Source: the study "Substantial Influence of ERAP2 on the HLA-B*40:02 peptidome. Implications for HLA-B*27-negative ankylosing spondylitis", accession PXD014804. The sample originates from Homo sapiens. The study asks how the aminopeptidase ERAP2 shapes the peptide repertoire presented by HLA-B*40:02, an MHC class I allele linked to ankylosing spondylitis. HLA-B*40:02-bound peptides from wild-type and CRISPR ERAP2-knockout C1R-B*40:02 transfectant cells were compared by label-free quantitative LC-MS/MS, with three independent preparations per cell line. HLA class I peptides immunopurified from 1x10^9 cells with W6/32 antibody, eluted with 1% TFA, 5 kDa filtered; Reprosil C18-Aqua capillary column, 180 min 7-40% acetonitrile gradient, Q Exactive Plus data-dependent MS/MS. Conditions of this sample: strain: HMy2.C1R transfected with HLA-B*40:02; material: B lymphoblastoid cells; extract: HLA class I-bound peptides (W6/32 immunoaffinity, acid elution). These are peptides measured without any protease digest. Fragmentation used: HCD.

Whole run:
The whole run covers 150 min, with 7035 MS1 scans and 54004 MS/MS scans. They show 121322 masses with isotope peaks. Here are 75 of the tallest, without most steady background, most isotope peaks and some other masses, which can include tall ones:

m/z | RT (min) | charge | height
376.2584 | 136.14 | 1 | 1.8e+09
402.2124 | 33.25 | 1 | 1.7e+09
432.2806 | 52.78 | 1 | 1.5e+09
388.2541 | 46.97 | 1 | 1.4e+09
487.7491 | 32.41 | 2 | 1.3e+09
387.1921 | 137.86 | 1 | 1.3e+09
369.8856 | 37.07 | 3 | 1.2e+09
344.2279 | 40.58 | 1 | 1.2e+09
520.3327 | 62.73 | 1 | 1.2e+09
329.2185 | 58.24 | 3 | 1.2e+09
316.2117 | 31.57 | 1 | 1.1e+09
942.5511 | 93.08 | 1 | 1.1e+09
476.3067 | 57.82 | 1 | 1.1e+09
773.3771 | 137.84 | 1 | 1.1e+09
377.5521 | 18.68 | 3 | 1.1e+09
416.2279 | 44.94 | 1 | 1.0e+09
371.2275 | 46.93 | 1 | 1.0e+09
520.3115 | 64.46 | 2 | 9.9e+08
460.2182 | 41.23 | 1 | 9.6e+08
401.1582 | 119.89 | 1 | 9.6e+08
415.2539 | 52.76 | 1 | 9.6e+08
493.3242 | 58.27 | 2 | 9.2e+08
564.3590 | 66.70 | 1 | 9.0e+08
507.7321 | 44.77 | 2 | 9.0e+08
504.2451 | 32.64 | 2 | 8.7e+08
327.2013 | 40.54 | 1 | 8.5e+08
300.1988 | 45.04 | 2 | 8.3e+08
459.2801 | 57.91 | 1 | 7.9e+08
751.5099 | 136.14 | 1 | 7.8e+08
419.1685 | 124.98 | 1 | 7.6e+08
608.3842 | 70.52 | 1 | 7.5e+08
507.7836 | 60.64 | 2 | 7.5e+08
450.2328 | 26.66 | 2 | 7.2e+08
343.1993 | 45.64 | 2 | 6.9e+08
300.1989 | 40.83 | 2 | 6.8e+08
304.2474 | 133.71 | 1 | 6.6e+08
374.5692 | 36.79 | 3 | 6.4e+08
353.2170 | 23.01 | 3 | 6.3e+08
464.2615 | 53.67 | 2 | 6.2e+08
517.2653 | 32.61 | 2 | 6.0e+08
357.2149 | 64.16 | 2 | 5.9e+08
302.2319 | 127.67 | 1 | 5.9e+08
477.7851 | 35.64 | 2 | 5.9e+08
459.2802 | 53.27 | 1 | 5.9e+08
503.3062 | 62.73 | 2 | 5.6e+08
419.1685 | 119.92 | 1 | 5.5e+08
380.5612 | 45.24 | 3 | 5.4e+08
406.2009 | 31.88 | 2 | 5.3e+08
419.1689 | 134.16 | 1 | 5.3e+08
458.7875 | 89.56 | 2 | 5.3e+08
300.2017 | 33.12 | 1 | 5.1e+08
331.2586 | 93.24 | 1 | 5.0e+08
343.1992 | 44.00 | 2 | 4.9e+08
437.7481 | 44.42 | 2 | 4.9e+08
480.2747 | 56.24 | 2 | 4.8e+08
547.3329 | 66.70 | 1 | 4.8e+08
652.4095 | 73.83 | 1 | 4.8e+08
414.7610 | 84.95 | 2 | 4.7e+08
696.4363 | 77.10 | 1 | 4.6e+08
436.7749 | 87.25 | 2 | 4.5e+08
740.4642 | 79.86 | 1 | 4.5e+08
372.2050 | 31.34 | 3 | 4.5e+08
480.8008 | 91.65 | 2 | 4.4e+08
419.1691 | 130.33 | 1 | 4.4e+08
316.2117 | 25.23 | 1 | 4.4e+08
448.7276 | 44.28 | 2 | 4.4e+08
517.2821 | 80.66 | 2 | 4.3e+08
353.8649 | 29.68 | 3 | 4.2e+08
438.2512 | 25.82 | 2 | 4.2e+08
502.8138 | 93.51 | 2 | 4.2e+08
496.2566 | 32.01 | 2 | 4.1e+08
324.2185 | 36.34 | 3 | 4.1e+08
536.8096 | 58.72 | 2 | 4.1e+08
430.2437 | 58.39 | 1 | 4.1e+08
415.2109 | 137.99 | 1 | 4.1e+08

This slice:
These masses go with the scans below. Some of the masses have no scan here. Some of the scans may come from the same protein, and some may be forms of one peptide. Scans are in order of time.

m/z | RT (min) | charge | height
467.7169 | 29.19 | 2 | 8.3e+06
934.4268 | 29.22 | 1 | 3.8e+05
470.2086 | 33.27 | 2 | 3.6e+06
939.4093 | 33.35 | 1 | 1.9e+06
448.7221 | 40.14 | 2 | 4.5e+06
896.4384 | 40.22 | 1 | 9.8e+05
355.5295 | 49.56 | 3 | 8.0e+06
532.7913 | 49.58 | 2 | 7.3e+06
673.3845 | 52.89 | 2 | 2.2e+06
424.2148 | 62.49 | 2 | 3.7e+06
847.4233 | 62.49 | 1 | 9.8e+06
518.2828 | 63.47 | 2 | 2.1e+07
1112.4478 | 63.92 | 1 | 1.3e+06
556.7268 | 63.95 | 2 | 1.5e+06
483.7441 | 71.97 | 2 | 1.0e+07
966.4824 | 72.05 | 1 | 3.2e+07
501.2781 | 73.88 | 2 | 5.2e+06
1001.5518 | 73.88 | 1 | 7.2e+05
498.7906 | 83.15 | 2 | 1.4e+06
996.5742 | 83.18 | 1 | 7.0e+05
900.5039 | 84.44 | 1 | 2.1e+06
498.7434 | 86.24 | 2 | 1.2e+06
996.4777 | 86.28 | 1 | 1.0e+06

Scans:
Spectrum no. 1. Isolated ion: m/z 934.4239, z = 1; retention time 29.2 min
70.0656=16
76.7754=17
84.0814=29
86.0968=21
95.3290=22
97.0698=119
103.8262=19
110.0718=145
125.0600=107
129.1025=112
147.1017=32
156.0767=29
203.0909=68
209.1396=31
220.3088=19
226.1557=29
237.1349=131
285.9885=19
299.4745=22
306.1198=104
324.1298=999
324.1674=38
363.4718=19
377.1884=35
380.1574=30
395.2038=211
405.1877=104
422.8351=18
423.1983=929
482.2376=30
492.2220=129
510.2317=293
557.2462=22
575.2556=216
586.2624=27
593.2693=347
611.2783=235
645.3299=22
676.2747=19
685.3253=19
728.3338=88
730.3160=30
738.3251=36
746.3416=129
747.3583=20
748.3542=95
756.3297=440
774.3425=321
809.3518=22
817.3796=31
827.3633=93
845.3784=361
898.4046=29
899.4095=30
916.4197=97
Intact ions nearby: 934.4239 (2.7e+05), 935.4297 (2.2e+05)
Candidates:
1. ADHVSTYAA (confidence 0.99)
Source protein: HLA class II histocompatibility antigen, DP alpha 1 chain (HLA-DPA1, P20036)
Annotation: 324.13 is b3; 423.20 is b4; 510.23 is b5; 611.28 is b6; 774.34 is b7; 845.38 is b8; 405.19 is b4-H2O; 492.22 is b5-H2O; 593.27 is b6-H2O; 756.33 is b7-H2O; 827.36 is b8-H2O; 395.20 is a4; 482.24 is a5; 746.34 is a7; 817.38 is a8; 916.42 is parent-H2O; 209.14 is internal HV-CO; 237.13 is internal HV; 324.17 is internal HVS; 110.07 is Imm-H

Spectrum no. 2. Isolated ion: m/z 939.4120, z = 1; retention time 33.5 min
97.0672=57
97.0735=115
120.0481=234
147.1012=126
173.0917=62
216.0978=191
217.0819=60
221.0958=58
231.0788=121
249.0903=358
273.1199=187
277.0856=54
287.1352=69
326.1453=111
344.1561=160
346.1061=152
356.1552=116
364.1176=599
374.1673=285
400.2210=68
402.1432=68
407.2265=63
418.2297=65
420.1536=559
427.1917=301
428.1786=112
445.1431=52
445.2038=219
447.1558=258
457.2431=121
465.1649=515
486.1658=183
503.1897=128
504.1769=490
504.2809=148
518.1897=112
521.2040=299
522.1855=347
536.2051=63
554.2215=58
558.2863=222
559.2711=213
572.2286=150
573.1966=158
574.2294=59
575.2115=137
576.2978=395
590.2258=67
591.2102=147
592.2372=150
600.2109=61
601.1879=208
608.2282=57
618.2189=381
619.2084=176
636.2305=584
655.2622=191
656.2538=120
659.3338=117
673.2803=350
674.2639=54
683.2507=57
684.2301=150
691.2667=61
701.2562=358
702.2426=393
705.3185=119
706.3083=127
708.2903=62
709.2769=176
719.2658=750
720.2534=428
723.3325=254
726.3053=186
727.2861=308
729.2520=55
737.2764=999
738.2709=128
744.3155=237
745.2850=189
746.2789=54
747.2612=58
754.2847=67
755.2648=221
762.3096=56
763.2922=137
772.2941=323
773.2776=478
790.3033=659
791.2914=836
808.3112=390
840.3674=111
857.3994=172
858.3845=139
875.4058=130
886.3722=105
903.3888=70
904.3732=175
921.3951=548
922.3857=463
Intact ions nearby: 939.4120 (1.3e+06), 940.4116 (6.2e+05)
Candidates:
1. SEM(ox)TGNTAL (confidence 0.99)
Source protein: A-kinase anchor protein 1, mitochondrial (AKAP1, Q92667)
Annotation: 418.23 is y4; 576.30 is y6; 723.33 is y7; 217.08 is b2; 364.12 is b3; 465.16 is b4; 522.19 is b5; 636.23 is b6; 737.28 is b7; 808.31 is b8; 400.22 is y4-H2O; 457.24 is y5-H2O; 558.29 is y6-H2O; 559.27 is y6-NH3; 659.33 is y7-CH4SO; 705.32 is y7-H2O; 706.31 is y7-NH3; 447.16 is b4-H2O; 504.18 is b5-H2O; 572.23 is b6-CH4SO; 618.22 is b6-H2O; 619.21 is b6-NH3; 673.28 is b7-CH4SO; 719.27 is b7-H2O; 720.25 is b7-NH3; 744.32 is b8-CH4SO; 790.30 is b8-H2O; 791.29 is b8-NH3; 709.28 is a7; 875.41 is parent-CH4SO; 921.40 is parent-H2O; 922.39 is parent-NH3; 173.09 is internal TA; 216.10 is internal NT; 221.10 is internal M(ox)T-CO; 231.08 is internal M(ox)T-H2O; 249.09 is internal M(ox)T; 273.12 is internal TGN; 277.09 is internal EM(ox); 287.14 is internal NTA; 344.16 is internal GNTA; 374.17 is internal TGNT; 420.15 is internal M(ox)TGN

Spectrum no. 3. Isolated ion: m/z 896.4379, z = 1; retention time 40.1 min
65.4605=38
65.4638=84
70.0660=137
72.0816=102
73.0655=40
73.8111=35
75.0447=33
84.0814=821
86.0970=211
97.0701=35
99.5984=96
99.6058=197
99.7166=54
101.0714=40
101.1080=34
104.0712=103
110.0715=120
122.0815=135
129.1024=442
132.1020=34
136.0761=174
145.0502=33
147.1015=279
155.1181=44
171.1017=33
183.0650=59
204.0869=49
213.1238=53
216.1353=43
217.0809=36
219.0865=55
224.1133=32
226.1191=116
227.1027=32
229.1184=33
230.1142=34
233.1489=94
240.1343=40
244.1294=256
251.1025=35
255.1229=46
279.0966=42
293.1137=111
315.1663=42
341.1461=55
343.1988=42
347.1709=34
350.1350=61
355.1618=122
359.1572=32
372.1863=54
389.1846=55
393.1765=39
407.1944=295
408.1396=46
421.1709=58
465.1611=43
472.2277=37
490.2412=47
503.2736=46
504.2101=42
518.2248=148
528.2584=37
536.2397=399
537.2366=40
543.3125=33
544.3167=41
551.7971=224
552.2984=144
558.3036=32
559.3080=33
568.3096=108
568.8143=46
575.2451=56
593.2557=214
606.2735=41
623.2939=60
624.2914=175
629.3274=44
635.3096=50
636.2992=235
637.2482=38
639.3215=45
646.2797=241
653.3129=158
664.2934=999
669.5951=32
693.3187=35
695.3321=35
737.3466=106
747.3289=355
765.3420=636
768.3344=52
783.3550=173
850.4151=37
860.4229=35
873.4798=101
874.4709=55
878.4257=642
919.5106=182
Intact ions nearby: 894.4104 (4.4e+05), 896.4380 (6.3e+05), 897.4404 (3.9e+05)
Candidates:
1. KDYEGATL (confidence 0.99)
Source protein: Histone acetyltransferase KAT2A (KAT2A, Q92830) (or a close relative)
Annotation: 132.10 is y1; 233.15 is y2; 653.31 is y6; 768.33 is y7; 244.13 is b2; 407.19 is b3; 536.24 is b4; 593.26 is b5; 664.29 is b6; 765.34 is b7; 343.20 is y4-H2O; 635.31 is y6-H2O; 518.22 is b4-H2O; 575.25 is b5-H2O; 646.28 is b6-H2O; 747.33 is b7-H2O; 101.11 is a1; 216.14 is a2; 636.30 is a6; 737.35 is a7; 878.43 is parent-H2O; 230.11 is internal GAT; 251.10 is internal DY-CO; 279.10 is internal DY; 293.11 is internal YE; 350.14 is internal YEG; 359.16 is internal EGAT; 408.14 is internal DYE; 421.17 is internal YEGA; 465.16 is internal DYEG; 84.08 is Imm-K-NH3; 86.10 is Imm-L/I; 136.08 is Imm-Y

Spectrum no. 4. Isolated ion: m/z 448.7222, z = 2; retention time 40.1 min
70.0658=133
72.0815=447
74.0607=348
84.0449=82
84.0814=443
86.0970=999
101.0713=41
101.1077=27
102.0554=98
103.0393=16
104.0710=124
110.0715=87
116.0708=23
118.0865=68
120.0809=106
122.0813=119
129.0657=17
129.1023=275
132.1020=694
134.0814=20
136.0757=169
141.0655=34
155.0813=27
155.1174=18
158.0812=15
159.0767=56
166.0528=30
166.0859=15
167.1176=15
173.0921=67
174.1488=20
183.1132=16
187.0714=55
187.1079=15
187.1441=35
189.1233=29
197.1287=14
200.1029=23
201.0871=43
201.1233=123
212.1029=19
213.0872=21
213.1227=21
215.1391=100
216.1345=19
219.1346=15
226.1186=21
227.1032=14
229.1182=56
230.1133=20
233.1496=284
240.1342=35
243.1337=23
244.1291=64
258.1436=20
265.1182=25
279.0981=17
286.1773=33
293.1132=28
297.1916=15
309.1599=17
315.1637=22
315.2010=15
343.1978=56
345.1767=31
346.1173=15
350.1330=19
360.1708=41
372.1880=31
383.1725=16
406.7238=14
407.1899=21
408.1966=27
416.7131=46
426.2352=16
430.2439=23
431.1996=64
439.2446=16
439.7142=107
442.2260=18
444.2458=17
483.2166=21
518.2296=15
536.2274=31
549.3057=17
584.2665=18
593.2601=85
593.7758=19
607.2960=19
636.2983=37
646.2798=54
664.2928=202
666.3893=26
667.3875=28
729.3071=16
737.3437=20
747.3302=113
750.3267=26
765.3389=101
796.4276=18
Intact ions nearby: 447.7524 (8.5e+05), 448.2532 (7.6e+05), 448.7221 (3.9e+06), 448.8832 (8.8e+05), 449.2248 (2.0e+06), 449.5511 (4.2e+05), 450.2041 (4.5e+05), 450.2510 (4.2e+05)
Same neutral mass as scan 3, in a different charge state and at about the same time. The peaks in common include scan 3's b2, b3, b4, b5, b6, b7, y1 and y2.
Candidates:
1. KDYEGATL (confidence 0.98)
Source protein: Histone acetyltransferase KAT2A (KAT2A, Q92830) (or a close relative)
Annotation: 132.10 is y1; 233.15 is y2; 244.13 is b2; 407.19 is b3; 536.23 is b4; 593.26 is b5; 664.29 is b6; 765.34 is b7; 383.17 is b7^2+; 215.14 is y2-H2O; 286.18 is y3-H2O; 343.20 is y4-H2O; 750.33 is y7-H2O; 226.12 is b2-H2O; 227.10 is b2-NH3; 518.23 is b4-H2O; 646.28 is b6-H2O; 747.33 is b7-H2O; 101.11 is a1; 216.13 is a2; 636.30 is a6; 737.34 is a7; 439.71 is parent-H2O^2+; 101.07 is internal GA-CO; 129.07 is internal GA; 155.08 is internal AT-H2O; 159.08 is internal EG-CO; 173.09 is internal AT; 187.07 is internal EG; 212.10 is internal GAT-H2O; 230.11 is internal GAT; 265.12 is internal YE-CO; 279.10 is internal DY; 293.11 is internal YE; 350.13 is internal YEG; 74.06 is Imm-T; 84.04 is Imm-E-H2O; 84.08 is Imm-K-NH3; 86.10 is Imm-L/I; 102.06 is Imm-E; 136.08 is Imm-Y

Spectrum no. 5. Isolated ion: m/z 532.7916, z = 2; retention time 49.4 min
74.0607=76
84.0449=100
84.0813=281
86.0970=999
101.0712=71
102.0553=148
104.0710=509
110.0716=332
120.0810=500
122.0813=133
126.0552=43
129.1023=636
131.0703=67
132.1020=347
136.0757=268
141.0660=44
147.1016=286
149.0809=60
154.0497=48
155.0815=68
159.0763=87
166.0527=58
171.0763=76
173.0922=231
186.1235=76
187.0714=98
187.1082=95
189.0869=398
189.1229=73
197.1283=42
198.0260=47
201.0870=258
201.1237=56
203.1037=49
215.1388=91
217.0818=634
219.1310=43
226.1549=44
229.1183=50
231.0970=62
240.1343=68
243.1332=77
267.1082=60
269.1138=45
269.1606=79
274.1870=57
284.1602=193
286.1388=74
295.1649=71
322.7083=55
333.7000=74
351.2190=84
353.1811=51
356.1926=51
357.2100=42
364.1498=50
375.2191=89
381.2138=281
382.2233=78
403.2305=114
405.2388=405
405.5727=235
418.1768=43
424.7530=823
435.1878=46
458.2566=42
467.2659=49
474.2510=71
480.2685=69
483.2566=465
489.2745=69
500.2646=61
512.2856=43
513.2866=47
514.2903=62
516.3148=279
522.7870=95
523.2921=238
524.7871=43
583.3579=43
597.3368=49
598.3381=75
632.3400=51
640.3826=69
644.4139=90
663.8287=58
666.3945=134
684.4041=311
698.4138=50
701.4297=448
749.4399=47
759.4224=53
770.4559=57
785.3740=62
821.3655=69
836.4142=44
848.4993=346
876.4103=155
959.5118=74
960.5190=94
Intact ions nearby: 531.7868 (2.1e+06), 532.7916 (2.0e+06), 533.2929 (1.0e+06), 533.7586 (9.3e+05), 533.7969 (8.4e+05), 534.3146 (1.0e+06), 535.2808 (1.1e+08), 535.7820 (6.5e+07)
Candidates:
1. SEFGKLERV (confidence 0.99)
Source protein: Heterogeneous nuclear ribonucleoprotein R (HNRNPR, O43390)
Annotation: 274.19 is y2; 403.23 is y3; 516.31 is y4; 644.41 is y5; 322.71 is y5^2+; 701.43 is y6; 351.22 is y6^2+; 848.50 is y7; 424.75 is y7^2+; 489.27 is y8^2+; 217.08 is b2; 364.15 is b3; 474.25 is b8^2+; 684.40 is y6-NH3; 960.52 is y8-NH3; 480.27 is y8-H2O^2+; 189.09 is a2; 84.04 is Imm-E-H2O; 84.08 is Imm-K-NH3; 86.10 is Imm-L/I; 102.06 is Imm-E; 120.08 is Imm-F

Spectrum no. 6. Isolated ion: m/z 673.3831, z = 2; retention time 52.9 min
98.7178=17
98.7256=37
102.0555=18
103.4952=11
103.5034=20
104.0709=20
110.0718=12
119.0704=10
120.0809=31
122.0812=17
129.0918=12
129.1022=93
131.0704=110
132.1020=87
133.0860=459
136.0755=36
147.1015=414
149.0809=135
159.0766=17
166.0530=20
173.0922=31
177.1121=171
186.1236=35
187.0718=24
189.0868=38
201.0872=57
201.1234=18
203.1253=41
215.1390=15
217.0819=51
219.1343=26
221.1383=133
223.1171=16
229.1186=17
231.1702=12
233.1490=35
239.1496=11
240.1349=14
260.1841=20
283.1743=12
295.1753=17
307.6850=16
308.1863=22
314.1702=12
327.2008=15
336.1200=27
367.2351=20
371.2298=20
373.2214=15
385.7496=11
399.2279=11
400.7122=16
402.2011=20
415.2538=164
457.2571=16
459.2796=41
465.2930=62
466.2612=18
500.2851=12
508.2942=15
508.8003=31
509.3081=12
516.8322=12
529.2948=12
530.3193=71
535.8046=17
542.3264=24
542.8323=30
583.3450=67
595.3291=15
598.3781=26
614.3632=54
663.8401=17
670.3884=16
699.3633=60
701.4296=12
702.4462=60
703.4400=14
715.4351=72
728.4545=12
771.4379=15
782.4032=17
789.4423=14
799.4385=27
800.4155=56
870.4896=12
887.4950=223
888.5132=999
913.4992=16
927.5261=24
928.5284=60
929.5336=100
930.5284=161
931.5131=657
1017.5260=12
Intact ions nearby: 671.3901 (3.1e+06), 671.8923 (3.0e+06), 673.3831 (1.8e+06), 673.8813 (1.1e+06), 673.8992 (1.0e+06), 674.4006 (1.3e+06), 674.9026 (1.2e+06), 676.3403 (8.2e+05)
Candidates: no confident match

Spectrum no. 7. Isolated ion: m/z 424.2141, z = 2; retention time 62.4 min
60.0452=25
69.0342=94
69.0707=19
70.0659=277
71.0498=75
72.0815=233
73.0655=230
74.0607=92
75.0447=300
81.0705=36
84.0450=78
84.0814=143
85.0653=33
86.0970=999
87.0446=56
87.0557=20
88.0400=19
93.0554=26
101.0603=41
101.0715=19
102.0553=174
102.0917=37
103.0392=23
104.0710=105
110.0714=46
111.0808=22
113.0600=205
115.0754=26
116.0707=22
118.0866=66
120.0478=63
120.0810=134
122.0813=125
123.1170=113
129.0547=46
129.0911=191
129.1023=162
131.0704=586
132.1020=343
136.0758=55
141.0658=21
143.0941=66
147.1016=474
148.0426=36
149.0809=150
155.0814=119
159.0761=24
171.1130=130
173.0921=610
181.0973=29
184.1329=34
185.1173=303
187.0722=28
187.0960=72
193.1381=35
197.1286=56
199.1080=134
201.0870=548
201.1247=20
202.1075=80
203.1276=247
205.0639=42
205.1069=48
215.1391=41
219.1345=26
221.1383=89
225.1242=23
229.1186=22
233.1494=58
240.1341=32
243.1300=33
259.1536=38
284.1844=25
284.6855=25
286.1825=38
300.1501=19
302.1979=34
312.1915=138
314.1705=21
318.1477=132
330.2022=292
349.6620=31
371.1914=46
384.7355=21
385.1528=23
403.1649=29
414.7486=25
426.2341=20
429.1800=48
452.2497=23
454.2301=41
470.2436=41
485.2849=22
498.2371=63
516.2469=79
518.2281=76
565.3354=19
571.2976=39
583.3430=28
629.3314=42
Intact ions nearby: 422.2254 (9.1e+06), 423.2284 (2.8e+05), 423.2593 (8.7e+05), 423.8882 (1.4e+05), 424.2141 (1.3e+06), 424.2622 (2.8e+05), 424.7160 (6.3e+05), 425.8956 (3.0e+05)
Candidates:
1. AELGM(ox)PTL (confidence 0.99)
Source protein: Protein Jade-3 (JADE3, Q92613)
Annotation: 132.10 is y1; 233.15 is y2; 330.20 is y3; 201.09 is b2; 314.17 is b3; 371.19 is b4; 518.23 is b5; 215.14 is y2-H2O; 312.19 is y3-H2O; 516.25 is y5-H2O; 583.34 is y6-CH4SO; 629.33 is y6-H2O; 454.23 is b5-CH4SO; 173.09 is a2; 318.15 is internal LGM(ox); 403.16 is internal GM(ox)PT; 70.07 is Imm-P; 74.06 is Imm-T; 84.05 is Imm-E-H2O; 86.10 is Imm-L/I; 102.06 is Imm-E

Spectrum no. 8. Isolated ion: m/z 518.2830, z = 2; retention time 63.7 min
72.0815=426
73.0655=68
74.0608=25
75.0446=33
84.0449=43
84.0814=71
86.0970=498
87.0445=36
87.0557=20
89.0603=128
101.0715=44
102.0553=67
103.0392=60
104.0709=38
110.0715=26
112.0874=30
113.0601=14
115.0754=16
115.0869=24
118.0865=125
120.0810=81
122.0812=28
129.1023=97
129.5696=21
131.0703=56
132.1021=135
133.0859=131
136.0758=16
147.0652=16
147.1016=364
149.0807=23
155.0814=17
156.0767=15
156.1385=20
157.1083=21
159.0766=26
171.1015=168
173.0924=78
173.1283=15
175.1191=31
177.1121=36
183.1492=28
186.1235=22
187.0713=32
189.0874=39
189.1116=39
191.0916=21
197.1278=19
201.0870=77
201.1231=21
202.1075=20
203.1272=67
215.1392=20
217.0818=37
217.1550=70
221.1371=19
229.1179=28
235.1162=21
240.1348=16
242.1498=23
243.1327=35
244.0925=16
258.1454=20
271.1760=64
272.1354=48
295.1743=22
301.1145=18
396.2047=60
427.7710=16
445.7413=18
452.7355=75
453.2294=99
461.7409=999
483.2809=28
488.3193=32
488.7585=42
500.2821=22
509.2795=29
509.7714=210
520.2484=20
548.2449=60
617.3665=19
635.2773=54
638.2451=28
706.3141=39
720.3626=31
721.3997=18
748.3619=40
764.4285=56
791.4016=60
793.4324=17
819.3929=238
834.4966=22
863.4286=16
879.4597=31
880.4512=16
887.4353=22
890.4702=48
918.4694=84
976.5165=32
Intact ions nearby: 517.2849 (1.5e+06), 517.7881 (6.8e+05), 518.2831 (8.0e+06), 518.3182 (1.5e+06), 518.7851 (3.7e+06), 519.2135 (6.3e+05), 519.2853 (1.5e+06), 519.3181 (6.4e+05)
Candidates:
1. RDFESIRL (confidence 0.99)
Source protein: Gamma-tubulin complex component 4 (TUBGCP4, Q9UGJ1)
Annotation: 132.10 is y1; 488.32 is y4; 617.37 is y5; 764.43 is y6; 879.46 is y7; 272.14 is b2; 548.24 is b4; 635.28 is b5; 748.36 is b6; 452.74 is b7^2+; 271.18 is y2-NH3; 887.44 is b7-NH3; 520.25 is a4; 720.36 is a6; 509.28 is parent-H2O^2+; 509.77 is parent-NH3^2+; 84.04 is Imm-E-H2O; 86.10 is Imm-L/I; 102.06 is Imm-E; 112.09 is Imm-R-NH3; 120.08 is Imm-F

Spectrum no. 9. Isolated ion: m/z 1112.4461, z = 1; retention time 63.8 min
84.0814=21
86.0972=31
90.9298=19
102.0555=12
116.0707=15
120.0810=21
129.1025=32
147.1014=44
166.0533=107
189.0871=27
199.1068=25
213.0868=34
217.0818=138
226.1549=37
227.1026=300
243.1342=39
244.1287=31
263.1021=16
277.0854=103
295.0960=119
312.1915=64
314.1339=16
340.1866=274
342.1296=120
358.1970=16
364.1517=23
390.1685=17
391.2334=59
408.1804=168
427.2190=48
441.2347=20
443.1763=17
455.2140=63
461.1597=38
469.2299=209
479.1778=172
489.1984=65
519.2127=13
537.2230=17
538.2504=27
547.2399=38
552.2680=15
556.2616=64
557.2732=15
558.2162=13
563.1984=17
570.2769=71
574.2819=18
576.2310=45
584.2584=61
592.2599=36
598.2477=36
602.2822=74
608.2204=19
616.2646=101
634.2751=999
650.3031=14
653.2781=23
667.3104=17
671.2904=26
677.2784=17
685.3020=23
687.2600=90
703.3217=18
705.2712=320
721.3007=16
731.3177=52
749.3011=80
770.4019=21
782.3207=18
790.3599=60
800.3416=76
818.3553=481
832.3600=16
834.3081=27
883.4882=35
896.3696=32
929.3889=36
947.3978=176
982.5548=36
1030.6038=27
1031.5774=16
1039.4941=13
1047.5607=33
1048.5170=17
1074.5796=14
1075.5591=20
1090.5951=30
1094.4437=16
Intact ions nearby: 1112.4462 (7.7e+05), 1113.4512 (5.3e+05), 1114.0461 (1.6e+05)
Candidates:
1. SEFDPEIEM(ox) (confidence 0.99)
Source protein: Tripartite motif-containing protein 44 (TRIM44, Q96DX7)
Annotation: 166.05 is y1; 295.10 is y2; 408.18 is y3; 537.22 is y4; 634.28 is y5; 749.30 is y6; 896.37 is y7; 217.08 is b2; 364.15 is b3; 479.18 is b4; 576.23 is b5; 705.27 is b6; 818.36 is b7; 947.40 is b8; 277.09 is y2-H2O; 390.17 is y3-H2O; 519.21 is y4-H2O; 570.28 is y5-CH4SO; 616.26 is y5-H2O; 685.30 is y6-CH4SO; 558.22 is b5-H2O; 687.26 is b6-H2O; 800.34 is b7-H2O; 929.39 is b8-H2O; 189.09 is a2; 677.28 is a6; 790.36 is a7; 1094.44 is parent-H2O; 199.11 is internal PE-CO; 213.09 is internal DP; 227.10 is internal PE; 243.13 is internal EI; 263.10 is internal FD; 340.19 is internal PEI; 342.13 is internal DPE; 455.21 is internal DPEI; 469.23 is internal PEIE; 489.20 is internal EFDP; 86.10 is Imm-L/I; 102.06 is Imm-E; 120.08 is Imm-F

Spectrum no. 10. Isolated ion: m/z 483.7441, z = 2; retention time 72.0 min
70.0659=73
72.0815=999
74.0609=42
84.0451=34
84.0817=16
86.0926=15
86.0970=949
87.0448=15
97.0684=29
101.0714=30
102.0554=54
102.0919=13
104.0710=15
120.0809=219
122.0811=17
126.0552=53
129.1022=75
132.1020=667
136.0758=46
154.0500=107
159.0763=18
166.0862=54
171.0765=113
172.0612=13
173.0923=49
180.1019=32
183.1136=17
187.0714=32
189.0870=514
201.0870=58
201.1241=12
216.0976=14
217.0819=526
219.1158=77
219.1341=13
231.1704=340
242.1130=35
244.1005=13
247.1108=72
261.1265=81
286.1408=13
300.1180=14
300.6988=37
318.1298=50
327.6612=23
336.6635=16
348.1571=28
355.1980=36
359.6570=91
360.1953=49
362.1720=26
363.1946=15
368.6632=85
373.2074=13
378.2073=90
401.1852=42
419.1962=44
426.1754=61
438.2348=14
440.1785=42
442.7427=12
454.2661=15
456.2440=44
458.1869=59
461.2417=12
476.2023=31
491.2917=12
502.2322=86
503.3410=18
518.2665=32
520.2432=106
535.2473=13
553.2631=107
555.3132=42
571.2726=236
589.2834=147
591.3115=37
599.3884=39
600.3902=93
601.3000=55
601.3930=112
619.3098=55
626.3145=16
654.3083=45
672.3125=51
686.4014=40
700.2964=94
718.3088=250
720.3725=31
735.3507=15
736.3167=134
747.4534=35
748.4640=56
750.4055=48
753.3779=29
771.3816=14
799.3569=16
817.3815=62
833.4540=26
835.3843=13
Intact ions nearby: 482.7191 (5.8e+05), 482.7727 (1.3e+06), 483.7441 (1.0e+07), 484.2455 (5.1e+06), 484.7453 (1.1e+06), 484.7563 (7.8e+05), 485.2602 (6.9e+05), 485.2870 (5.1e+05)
Candidates:
1. SETGTLM(ox)VL (confidence 0.99)
Source protein: Dual adapter for phosphotyrosine and 3-phosphotyrosine and 3-phosphoinositide (DAPP1, Q9UN19)
Annotation: 132.10 is y1; 231.17 is y2; 378.21 is y3; 491.29 is y4; 750.41 is y7; 217.08 is b2; 318.13 is b3; 476.20 is b5; 589.28 is b6; 736.32 is b7; 835.38 is b8; 360.20 is y3-H2O; 300.12 is b3-H2O; 458.19 is b5-H2O; 571.27 is b6-H2O; 718.31 is b7-H2O; 817.38 is b8-H2O; 189.09 is a2; 159.08 is internal TG; 219.12 is internal M(ox)V-CO; 247.11 is internal M(ox)V; 261.13 is internal LM(ox); 362.17 is internal TLM(ox); 373.21 is internal TGTL; 419.20 is internal GTLM(ox); 461.24 is internal TLM(ox)V; 72.08 is Imm-V; 74.06 is Imm-T; 84.05 is Imm-E-H2O; 86.10 is Imm-L/I; 102.06 is Imm-E

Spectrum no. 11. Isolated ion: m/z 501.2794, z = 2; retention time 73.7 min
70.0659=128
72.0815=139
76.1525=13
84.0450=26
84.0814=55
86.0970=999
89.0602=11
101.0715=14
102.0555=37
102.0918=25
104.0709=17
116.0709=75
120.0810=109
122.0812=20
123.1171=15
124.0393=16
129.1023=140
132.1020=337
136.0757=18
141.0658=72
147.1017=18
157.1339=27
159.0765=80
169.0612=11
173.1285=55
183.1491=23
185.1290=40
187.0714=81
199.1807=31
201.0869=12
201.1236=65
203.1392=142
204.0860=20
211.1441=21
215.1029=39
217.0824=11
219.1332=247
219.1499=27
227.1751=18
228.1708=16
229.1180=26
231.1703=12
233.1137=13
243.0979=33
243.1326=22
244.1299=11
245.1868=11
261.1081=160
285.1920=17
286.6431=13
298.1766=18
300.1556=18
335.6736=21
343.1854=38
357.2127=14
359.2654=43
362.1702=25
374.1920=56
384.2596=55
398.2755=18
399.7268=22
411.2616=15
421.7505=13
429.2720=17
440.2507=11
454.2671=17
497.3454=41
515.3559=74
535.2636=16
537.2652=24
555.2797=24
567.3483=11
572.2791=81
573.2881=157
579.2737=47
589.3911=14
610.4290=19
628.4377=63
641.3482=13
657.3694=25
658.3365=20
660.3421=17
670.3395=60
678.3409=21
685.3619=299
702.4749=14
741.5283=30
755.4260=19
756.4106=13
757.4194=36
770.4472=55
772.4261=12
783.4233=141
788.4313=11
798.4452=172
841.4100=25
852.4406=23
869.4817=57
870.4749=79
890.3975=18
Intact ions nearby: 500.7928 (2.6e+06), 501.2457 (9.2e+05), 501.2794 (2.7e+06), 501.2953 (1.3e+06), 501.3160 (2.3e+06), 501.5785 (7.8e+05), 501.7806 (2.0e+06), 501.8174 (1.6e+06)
Candidates:
1. KDITDPLSL (confidence 0.99)
Source protein: 7SK snRNA methylphosphate capping enzyme (MEPCE, Q7L2J0)
Annotation: 132.10 is y1; 219.13 is y2; 429.27 is y4; 244.13 is b2; 357.21 is b3; 573.29 is b5; 670.34 is b6; 335.67 is b6^2+; 783.42 is b7; 201.12 is y2-H2O; 411.26 is y4-H2O; 440.25 is b4-H2O; 555.28 is b5-H2O; 852.44 is b8-H2O; 755.43 is a7; 298.18 is internal PLS; 70.07 is Imm-P; 84.08 is Imm-K-NH3; 86.10 is Imm-L/I

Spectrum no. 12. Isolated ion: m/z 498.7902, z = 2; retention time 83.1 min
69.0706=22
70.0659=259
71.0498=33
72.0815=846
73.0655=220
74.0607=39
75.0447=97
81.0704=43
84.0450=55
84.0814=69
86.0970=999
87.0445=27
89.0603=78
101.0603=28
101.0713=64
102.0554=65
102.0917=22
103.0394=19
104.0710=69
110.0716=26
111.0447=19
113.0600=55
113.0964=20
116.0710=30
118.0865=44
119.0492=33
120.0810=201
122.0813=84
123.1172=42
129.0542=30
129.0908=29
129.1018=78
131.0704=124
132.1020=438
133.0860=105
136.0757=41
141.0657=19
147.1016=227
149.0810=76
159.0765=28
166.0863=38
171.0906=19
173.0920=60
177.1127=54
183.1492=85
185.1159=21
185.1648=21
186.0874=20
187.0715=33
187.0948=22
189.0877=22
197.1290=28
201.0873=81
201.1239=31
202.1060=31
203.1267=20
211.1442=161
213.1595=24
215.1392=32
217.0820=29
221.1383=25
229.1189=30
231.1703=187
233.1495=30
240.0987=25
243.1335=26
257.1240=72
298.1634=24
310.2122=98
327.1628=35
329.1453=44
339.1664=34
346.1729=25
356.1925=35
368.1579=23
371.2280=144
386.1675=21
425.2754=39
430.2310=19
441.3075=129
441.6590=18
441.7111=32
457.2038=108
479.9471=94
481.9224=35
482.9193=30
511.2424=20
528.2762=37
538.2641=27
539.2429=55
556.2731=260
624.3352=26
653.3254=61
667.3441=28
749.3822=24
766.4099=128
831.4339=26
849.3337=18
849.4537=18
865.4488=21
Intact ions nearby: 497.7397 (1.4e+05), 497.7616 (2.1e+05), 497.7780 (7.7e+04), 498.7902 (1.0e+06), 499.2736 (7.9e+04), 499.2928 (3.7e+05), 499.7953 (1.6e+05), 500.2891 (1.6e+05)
Candidates:
1. AEQQVPLVL (confidence 0.99)
Source protein: V-type proton ATPase subunit S1 (ATP6AP1, Q15904)
Annotation: 132.10 is y1; 231.17 is y2; 441.31 is y4; 201.09 is b2; 329.15 is b3; 457.20 is b4; 556.27 is b5; 653.33 is b6; 766.41 is b7; 213.16 is y2-H2O; 538.26 is b5-H2O; 539.24 is b5-NH3; 749.38 is b7-NH3; 173.09 is a2; 528.28 is a5; 183.15 is internal PL-CO; 197.13 is internal VP; 211.14 is internal PL; 257.12 is internal QQ; 310.21 is internal VPL; 356.19 is internal QQV; 368.16 is internal EQQ-H2O; 386.17 is internal EQQ; 70.07 is Imm-P; 72.08 is Imm-V; 84.05 is Imm-E-H2O; 86.10 is Imm-L/I; 101.07 is Imm-Q; 102.06 is Imm-E

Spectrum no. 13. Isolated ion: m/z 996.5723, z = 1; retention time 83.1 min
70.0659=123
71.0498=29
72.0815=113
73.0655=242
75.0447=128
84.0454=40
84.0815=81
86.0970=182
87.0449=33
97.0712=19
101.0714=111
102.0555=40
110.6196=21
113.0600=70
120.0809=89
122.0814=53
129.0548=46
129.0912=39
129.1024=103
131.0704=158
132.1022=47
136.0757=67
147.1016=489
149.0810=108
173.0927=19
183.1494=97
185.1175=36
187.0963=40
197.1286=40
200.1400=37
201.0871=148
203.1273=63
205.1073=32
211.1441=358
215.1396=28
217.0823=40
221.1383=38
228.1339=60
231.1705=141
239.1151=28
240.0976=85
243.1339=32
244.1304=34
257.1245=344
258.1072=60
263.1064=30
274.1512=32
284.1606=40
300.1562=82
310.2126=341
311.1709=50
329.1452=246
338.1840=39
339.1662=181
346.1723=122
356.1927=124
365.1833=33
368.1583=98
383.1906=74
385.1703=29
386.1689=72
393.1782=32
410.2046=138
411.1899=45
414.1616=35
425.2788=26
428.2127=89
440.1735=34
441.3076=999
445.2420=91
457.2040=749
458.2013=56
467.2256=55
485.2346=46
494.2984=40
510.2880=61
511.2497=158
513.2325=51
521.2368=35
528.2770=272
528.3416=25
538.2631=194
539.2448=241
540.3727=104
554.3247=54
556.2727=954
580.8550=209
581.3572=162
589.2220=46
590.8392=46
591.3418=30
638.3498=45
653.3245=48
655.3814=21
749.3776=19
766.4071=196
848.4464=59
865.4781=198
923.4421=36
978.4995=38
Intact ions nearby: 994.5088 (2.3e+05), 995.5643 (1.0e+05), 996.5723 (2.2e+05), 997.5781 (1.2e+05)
The same neutral mass as scan 12, in a different charge state and at about the same time. Shared peaks include scan 12's b3, b4, b5, b6, b7, y1, y2 and y4.
Candidates:
1. AEQQVPLVL (confidence 0.99)
Source protein: V-type proton ATPase subunit S1 (ATP6AP1, Q15904)
Annotation: 132.10 is y1; 231.17 is y2; 441.31 is y4; 540.37 is y5; 201.09 is b2; 329.15 is b3; 457.20 is b4; 556.27 is b5; 653.32 is b6; 766.41 is b7; 865.48 is b8; 440.17 is b4-NH3; 538.26 is b5-H2O; 539.24 is b5-NH3; 749.38 is b7-NH3; 848.45 is b8-NH3; 173.09 is a2; 528.28 is a5; 183.15 is internal PL-CO; 197.13 is internal VP; 200.14 is internal QV-CO; 211.14 is internal PL; 228.13 is internal QV; 240.10 is internal EQ-H2O; 257.12 is internal QQ; 258.11 is internal EQ; 310.21 is internal VPL; 356.19 is internal QQV; 368.16 is internal EQQ-H2O; 386.17 is internal EQQ; 485.23 is internal EQQV; 70.07 is Imm-P; 72.08 is Imm-V; 84.05 is Imm-E-H2O; 86.10 is Imm-L/I; 101.07 is Imm-Q; 102.06 is Imm-E

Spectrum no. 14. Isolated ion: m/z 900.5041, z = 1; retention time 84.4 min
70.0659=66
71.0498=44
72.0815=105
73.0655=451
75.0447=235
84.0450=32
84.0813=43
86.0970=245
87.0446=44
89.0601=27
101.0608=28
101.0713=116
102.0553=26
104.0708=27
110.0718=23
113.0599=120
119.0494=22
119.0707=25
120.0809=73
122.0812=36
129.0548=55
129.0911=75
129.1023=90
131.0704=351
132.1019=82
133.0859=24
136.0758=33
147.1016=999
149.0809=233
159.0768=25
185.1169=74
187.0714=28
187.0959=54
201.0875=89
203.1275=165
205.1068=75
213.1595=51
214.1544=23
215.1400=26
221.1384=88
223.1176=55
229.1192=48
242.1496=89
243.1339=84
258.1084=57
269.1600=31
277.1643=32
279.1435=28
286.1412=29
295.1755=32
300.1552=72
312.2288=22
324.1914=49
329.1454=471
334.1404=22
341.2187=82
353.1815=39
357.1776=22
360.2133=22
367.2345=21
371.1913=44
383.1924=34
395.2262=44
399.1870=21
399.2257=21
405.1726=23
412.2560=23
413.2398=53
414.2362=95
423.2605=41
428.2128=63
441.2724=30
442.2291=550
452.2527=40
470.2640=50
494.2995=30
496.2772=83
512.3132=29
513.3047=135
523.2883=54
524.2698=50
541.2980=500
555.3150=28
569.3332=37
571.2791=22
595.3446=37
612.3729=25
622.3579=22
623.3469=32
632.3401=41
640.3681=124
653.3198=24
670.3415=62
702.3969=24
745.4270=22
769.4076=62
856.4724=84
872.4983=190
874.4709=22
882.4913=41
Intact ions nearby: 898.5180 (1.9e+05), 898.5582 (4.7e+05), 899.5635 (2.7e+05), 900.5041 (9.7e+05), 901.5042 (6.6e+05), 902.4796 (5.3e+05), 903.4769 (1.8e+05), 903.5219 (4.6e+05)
Candidates:
1. LEAVGAVEL (confidence 0.80)
2. LDAGIVAEL (confidence 0.10)
3. AEQLVVEL (confidence 0.05)
Source protein: Dynein axonemal heavy chain 11 (DNAH11, Q96DT5), if the peptide is right
Annotation for the leading candidate: 132.10 is y1; 360.21 is y3; 243.13 is b2; 413.24 is b4; 470.26 is b5; 541.30 is b6; 640.37 is b7; 769.41 is b8; 569.33 is y6-H2O; 395.23 is b4-H2O; 452.25 is b5-H2O; 523.29 is b6-H2O; 622.36 is b7-H2O; 215.14 is a2; 513.30 is a6; 612.37 is a7; 882.49 is parent-H2O; 72.08 is Imm-V; 84.05 is Imm-E-H2O; 86.10 is Imm-L/I; 102.06 is Imm-E

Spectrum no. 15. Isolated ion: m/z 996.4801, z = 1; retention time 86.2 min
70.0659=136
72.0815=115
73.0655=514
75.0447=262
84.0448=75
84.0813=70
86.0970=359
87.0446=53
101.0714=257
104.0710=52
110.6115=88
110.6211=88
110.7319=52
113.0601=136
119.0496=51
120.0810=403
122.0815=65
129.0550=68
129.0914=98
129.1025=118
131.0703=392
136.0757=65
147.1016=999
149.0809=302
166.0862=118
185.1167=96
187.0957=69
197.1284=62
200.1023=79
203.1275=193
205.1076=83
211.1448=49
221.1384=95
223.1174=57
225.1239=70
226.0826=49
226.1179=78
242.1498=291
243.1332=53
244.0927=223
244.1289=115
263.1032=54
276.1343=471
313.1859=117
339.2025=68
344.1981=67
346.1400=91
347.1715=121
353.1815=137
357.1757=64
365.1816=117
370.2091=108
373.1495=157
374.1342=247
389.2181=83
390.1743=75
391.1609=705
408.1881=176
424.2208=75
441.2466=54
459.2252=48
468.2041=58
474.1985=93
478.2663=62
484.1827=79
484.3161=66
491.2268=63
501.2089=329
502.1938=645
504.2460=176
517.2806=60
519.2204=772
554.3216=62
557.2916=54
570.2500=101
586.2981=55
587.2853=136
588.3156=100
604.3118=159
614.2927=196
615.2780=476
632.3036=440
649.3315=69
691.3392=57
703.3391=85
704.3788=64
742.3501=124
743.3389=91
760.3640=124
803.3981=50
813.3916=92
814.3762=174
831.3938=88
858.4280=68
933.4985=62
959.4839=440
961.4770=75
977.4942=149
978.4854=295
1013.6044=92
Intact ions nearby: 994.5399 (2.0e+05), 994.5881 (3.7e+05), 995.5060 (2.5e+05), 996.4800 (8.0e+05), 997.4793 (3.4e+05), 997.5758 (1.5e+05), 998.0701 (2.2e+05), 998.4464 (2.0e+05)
Candidates:
1. QDFQIQAF (confidence 0.99)
Source protein: V-type proton ATPase subunit S1 (ATP6AP1, Q15904)
Annotation: 166.09 is y1; 365.18 is y3; 478.27 is y4; 244.09 is b2; 391.16 is b3; 519.22 is b4; 632.30 is b5; 760.36 is b6; 831.39 is b7; 347.17 is y3-H2O; 501.21 is b4-H2O; 502.19 is b4-NH3; 614.29 is b5-H2O; 615.28 is b5-NH3; 742.35 is b6-H2O; 743.34 is b6-NH3; 813.39 is b7-H2O; 814.38 is b7-NH3; 101.07 is a1; 491.23 is a4; 604.31 is a5; 313.19 is internal IQA; 370.21 is internal QIQ; 389.22 is internal FQI; 441.25 is internal QIQA; 504.25 is internal DFQI; 517.28 is internal FQIQ; 84.04 is Imm-Q-NH3; 86.10 is Imm-L/I; 120.08 is Imm-F

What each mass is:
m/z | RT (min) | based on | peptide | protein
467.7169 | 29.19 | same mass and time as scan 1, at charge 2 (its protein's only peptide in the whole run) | ADHVSTYAA | HLA-DPA1 (rests on one peptide)
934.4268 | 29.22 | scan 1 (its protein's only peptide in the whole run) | ADHVSTYAA | HLA-DPA1 (rests on one peptide)
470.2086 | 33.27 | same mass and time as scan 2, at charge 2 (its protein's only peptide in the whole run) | SEM(ox)TGNTAL | AKAP1 (rests on one peptide)
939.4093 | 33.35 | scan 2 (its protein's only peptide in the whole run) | SEM(ox)TGNTAL | AKAP1 (rests on one peptide)
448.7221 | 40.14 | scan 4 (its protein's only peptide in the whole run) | KDYEGATL | KAT2A (or a close relative) (rests on one peptide)
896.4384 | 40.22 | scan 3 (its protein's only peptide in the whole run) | KDYEGATL | KAT2A (or a close relative) (rests on one peptide)
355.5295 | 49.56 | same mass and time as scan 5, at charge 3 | SEFGKLERV | HNRNPR
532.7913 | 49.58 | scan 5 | SEFGKLERV | HNRNPR
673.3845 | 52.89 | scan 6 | unknown | -
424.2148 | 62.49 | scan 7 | AELGM(ox)PTL | JADE3
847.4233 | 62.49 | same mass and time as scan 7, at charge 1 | AELGM(ox)PTL | JADE3
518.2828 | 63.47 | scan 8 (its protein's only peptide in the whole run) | RDFESIRL | TUBGCP4 (rests on one peptide)
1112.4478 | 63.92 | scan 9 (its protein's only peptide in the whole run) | SEFDPEIEM(ox) | TRIM44 (rests on one peptide)
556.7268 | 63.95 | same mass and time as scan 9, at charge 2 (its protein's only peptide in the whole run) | SEFDPEIEM(ox) | TRIM44 (rests on one peptide)
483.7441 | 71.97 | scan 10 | SETGTLM(ox)VL | DAPP1
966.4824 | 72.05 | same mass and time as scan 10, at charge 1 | SETGTLM(ox)VL | DAPP1
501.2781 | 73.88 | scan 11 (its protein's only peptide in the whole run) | KDITDPLSL | MEPCE (rests on one peptide)
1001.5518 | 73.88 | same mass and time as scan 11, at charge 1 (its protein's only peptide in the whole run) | KDITDPLSL | MEPCE (rests on one peptide)
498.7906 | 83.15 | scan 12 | AEQQVPLVL | ATP6AP1
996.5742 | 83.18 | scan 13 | AEQQVPLVL | ATP6AP1
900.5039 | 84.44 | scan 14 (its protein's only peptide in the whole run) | LEAVGAVEL (uncertain) | DNAH11, if the peptide is right (rests on one peptide)
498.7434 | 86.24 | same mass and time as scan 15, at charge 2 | QDFQIQAF | ATP6AP1
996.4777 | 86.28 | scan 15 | QDFQIQAF | ATP6AP1

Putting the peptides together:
- Scans 12, 13 and 15: 2 peptides of V-type proton ATPase subunit S1 (ATP6AP1, Q15904). These scans cover residues 41-49 and 398-405 of its 470 residues.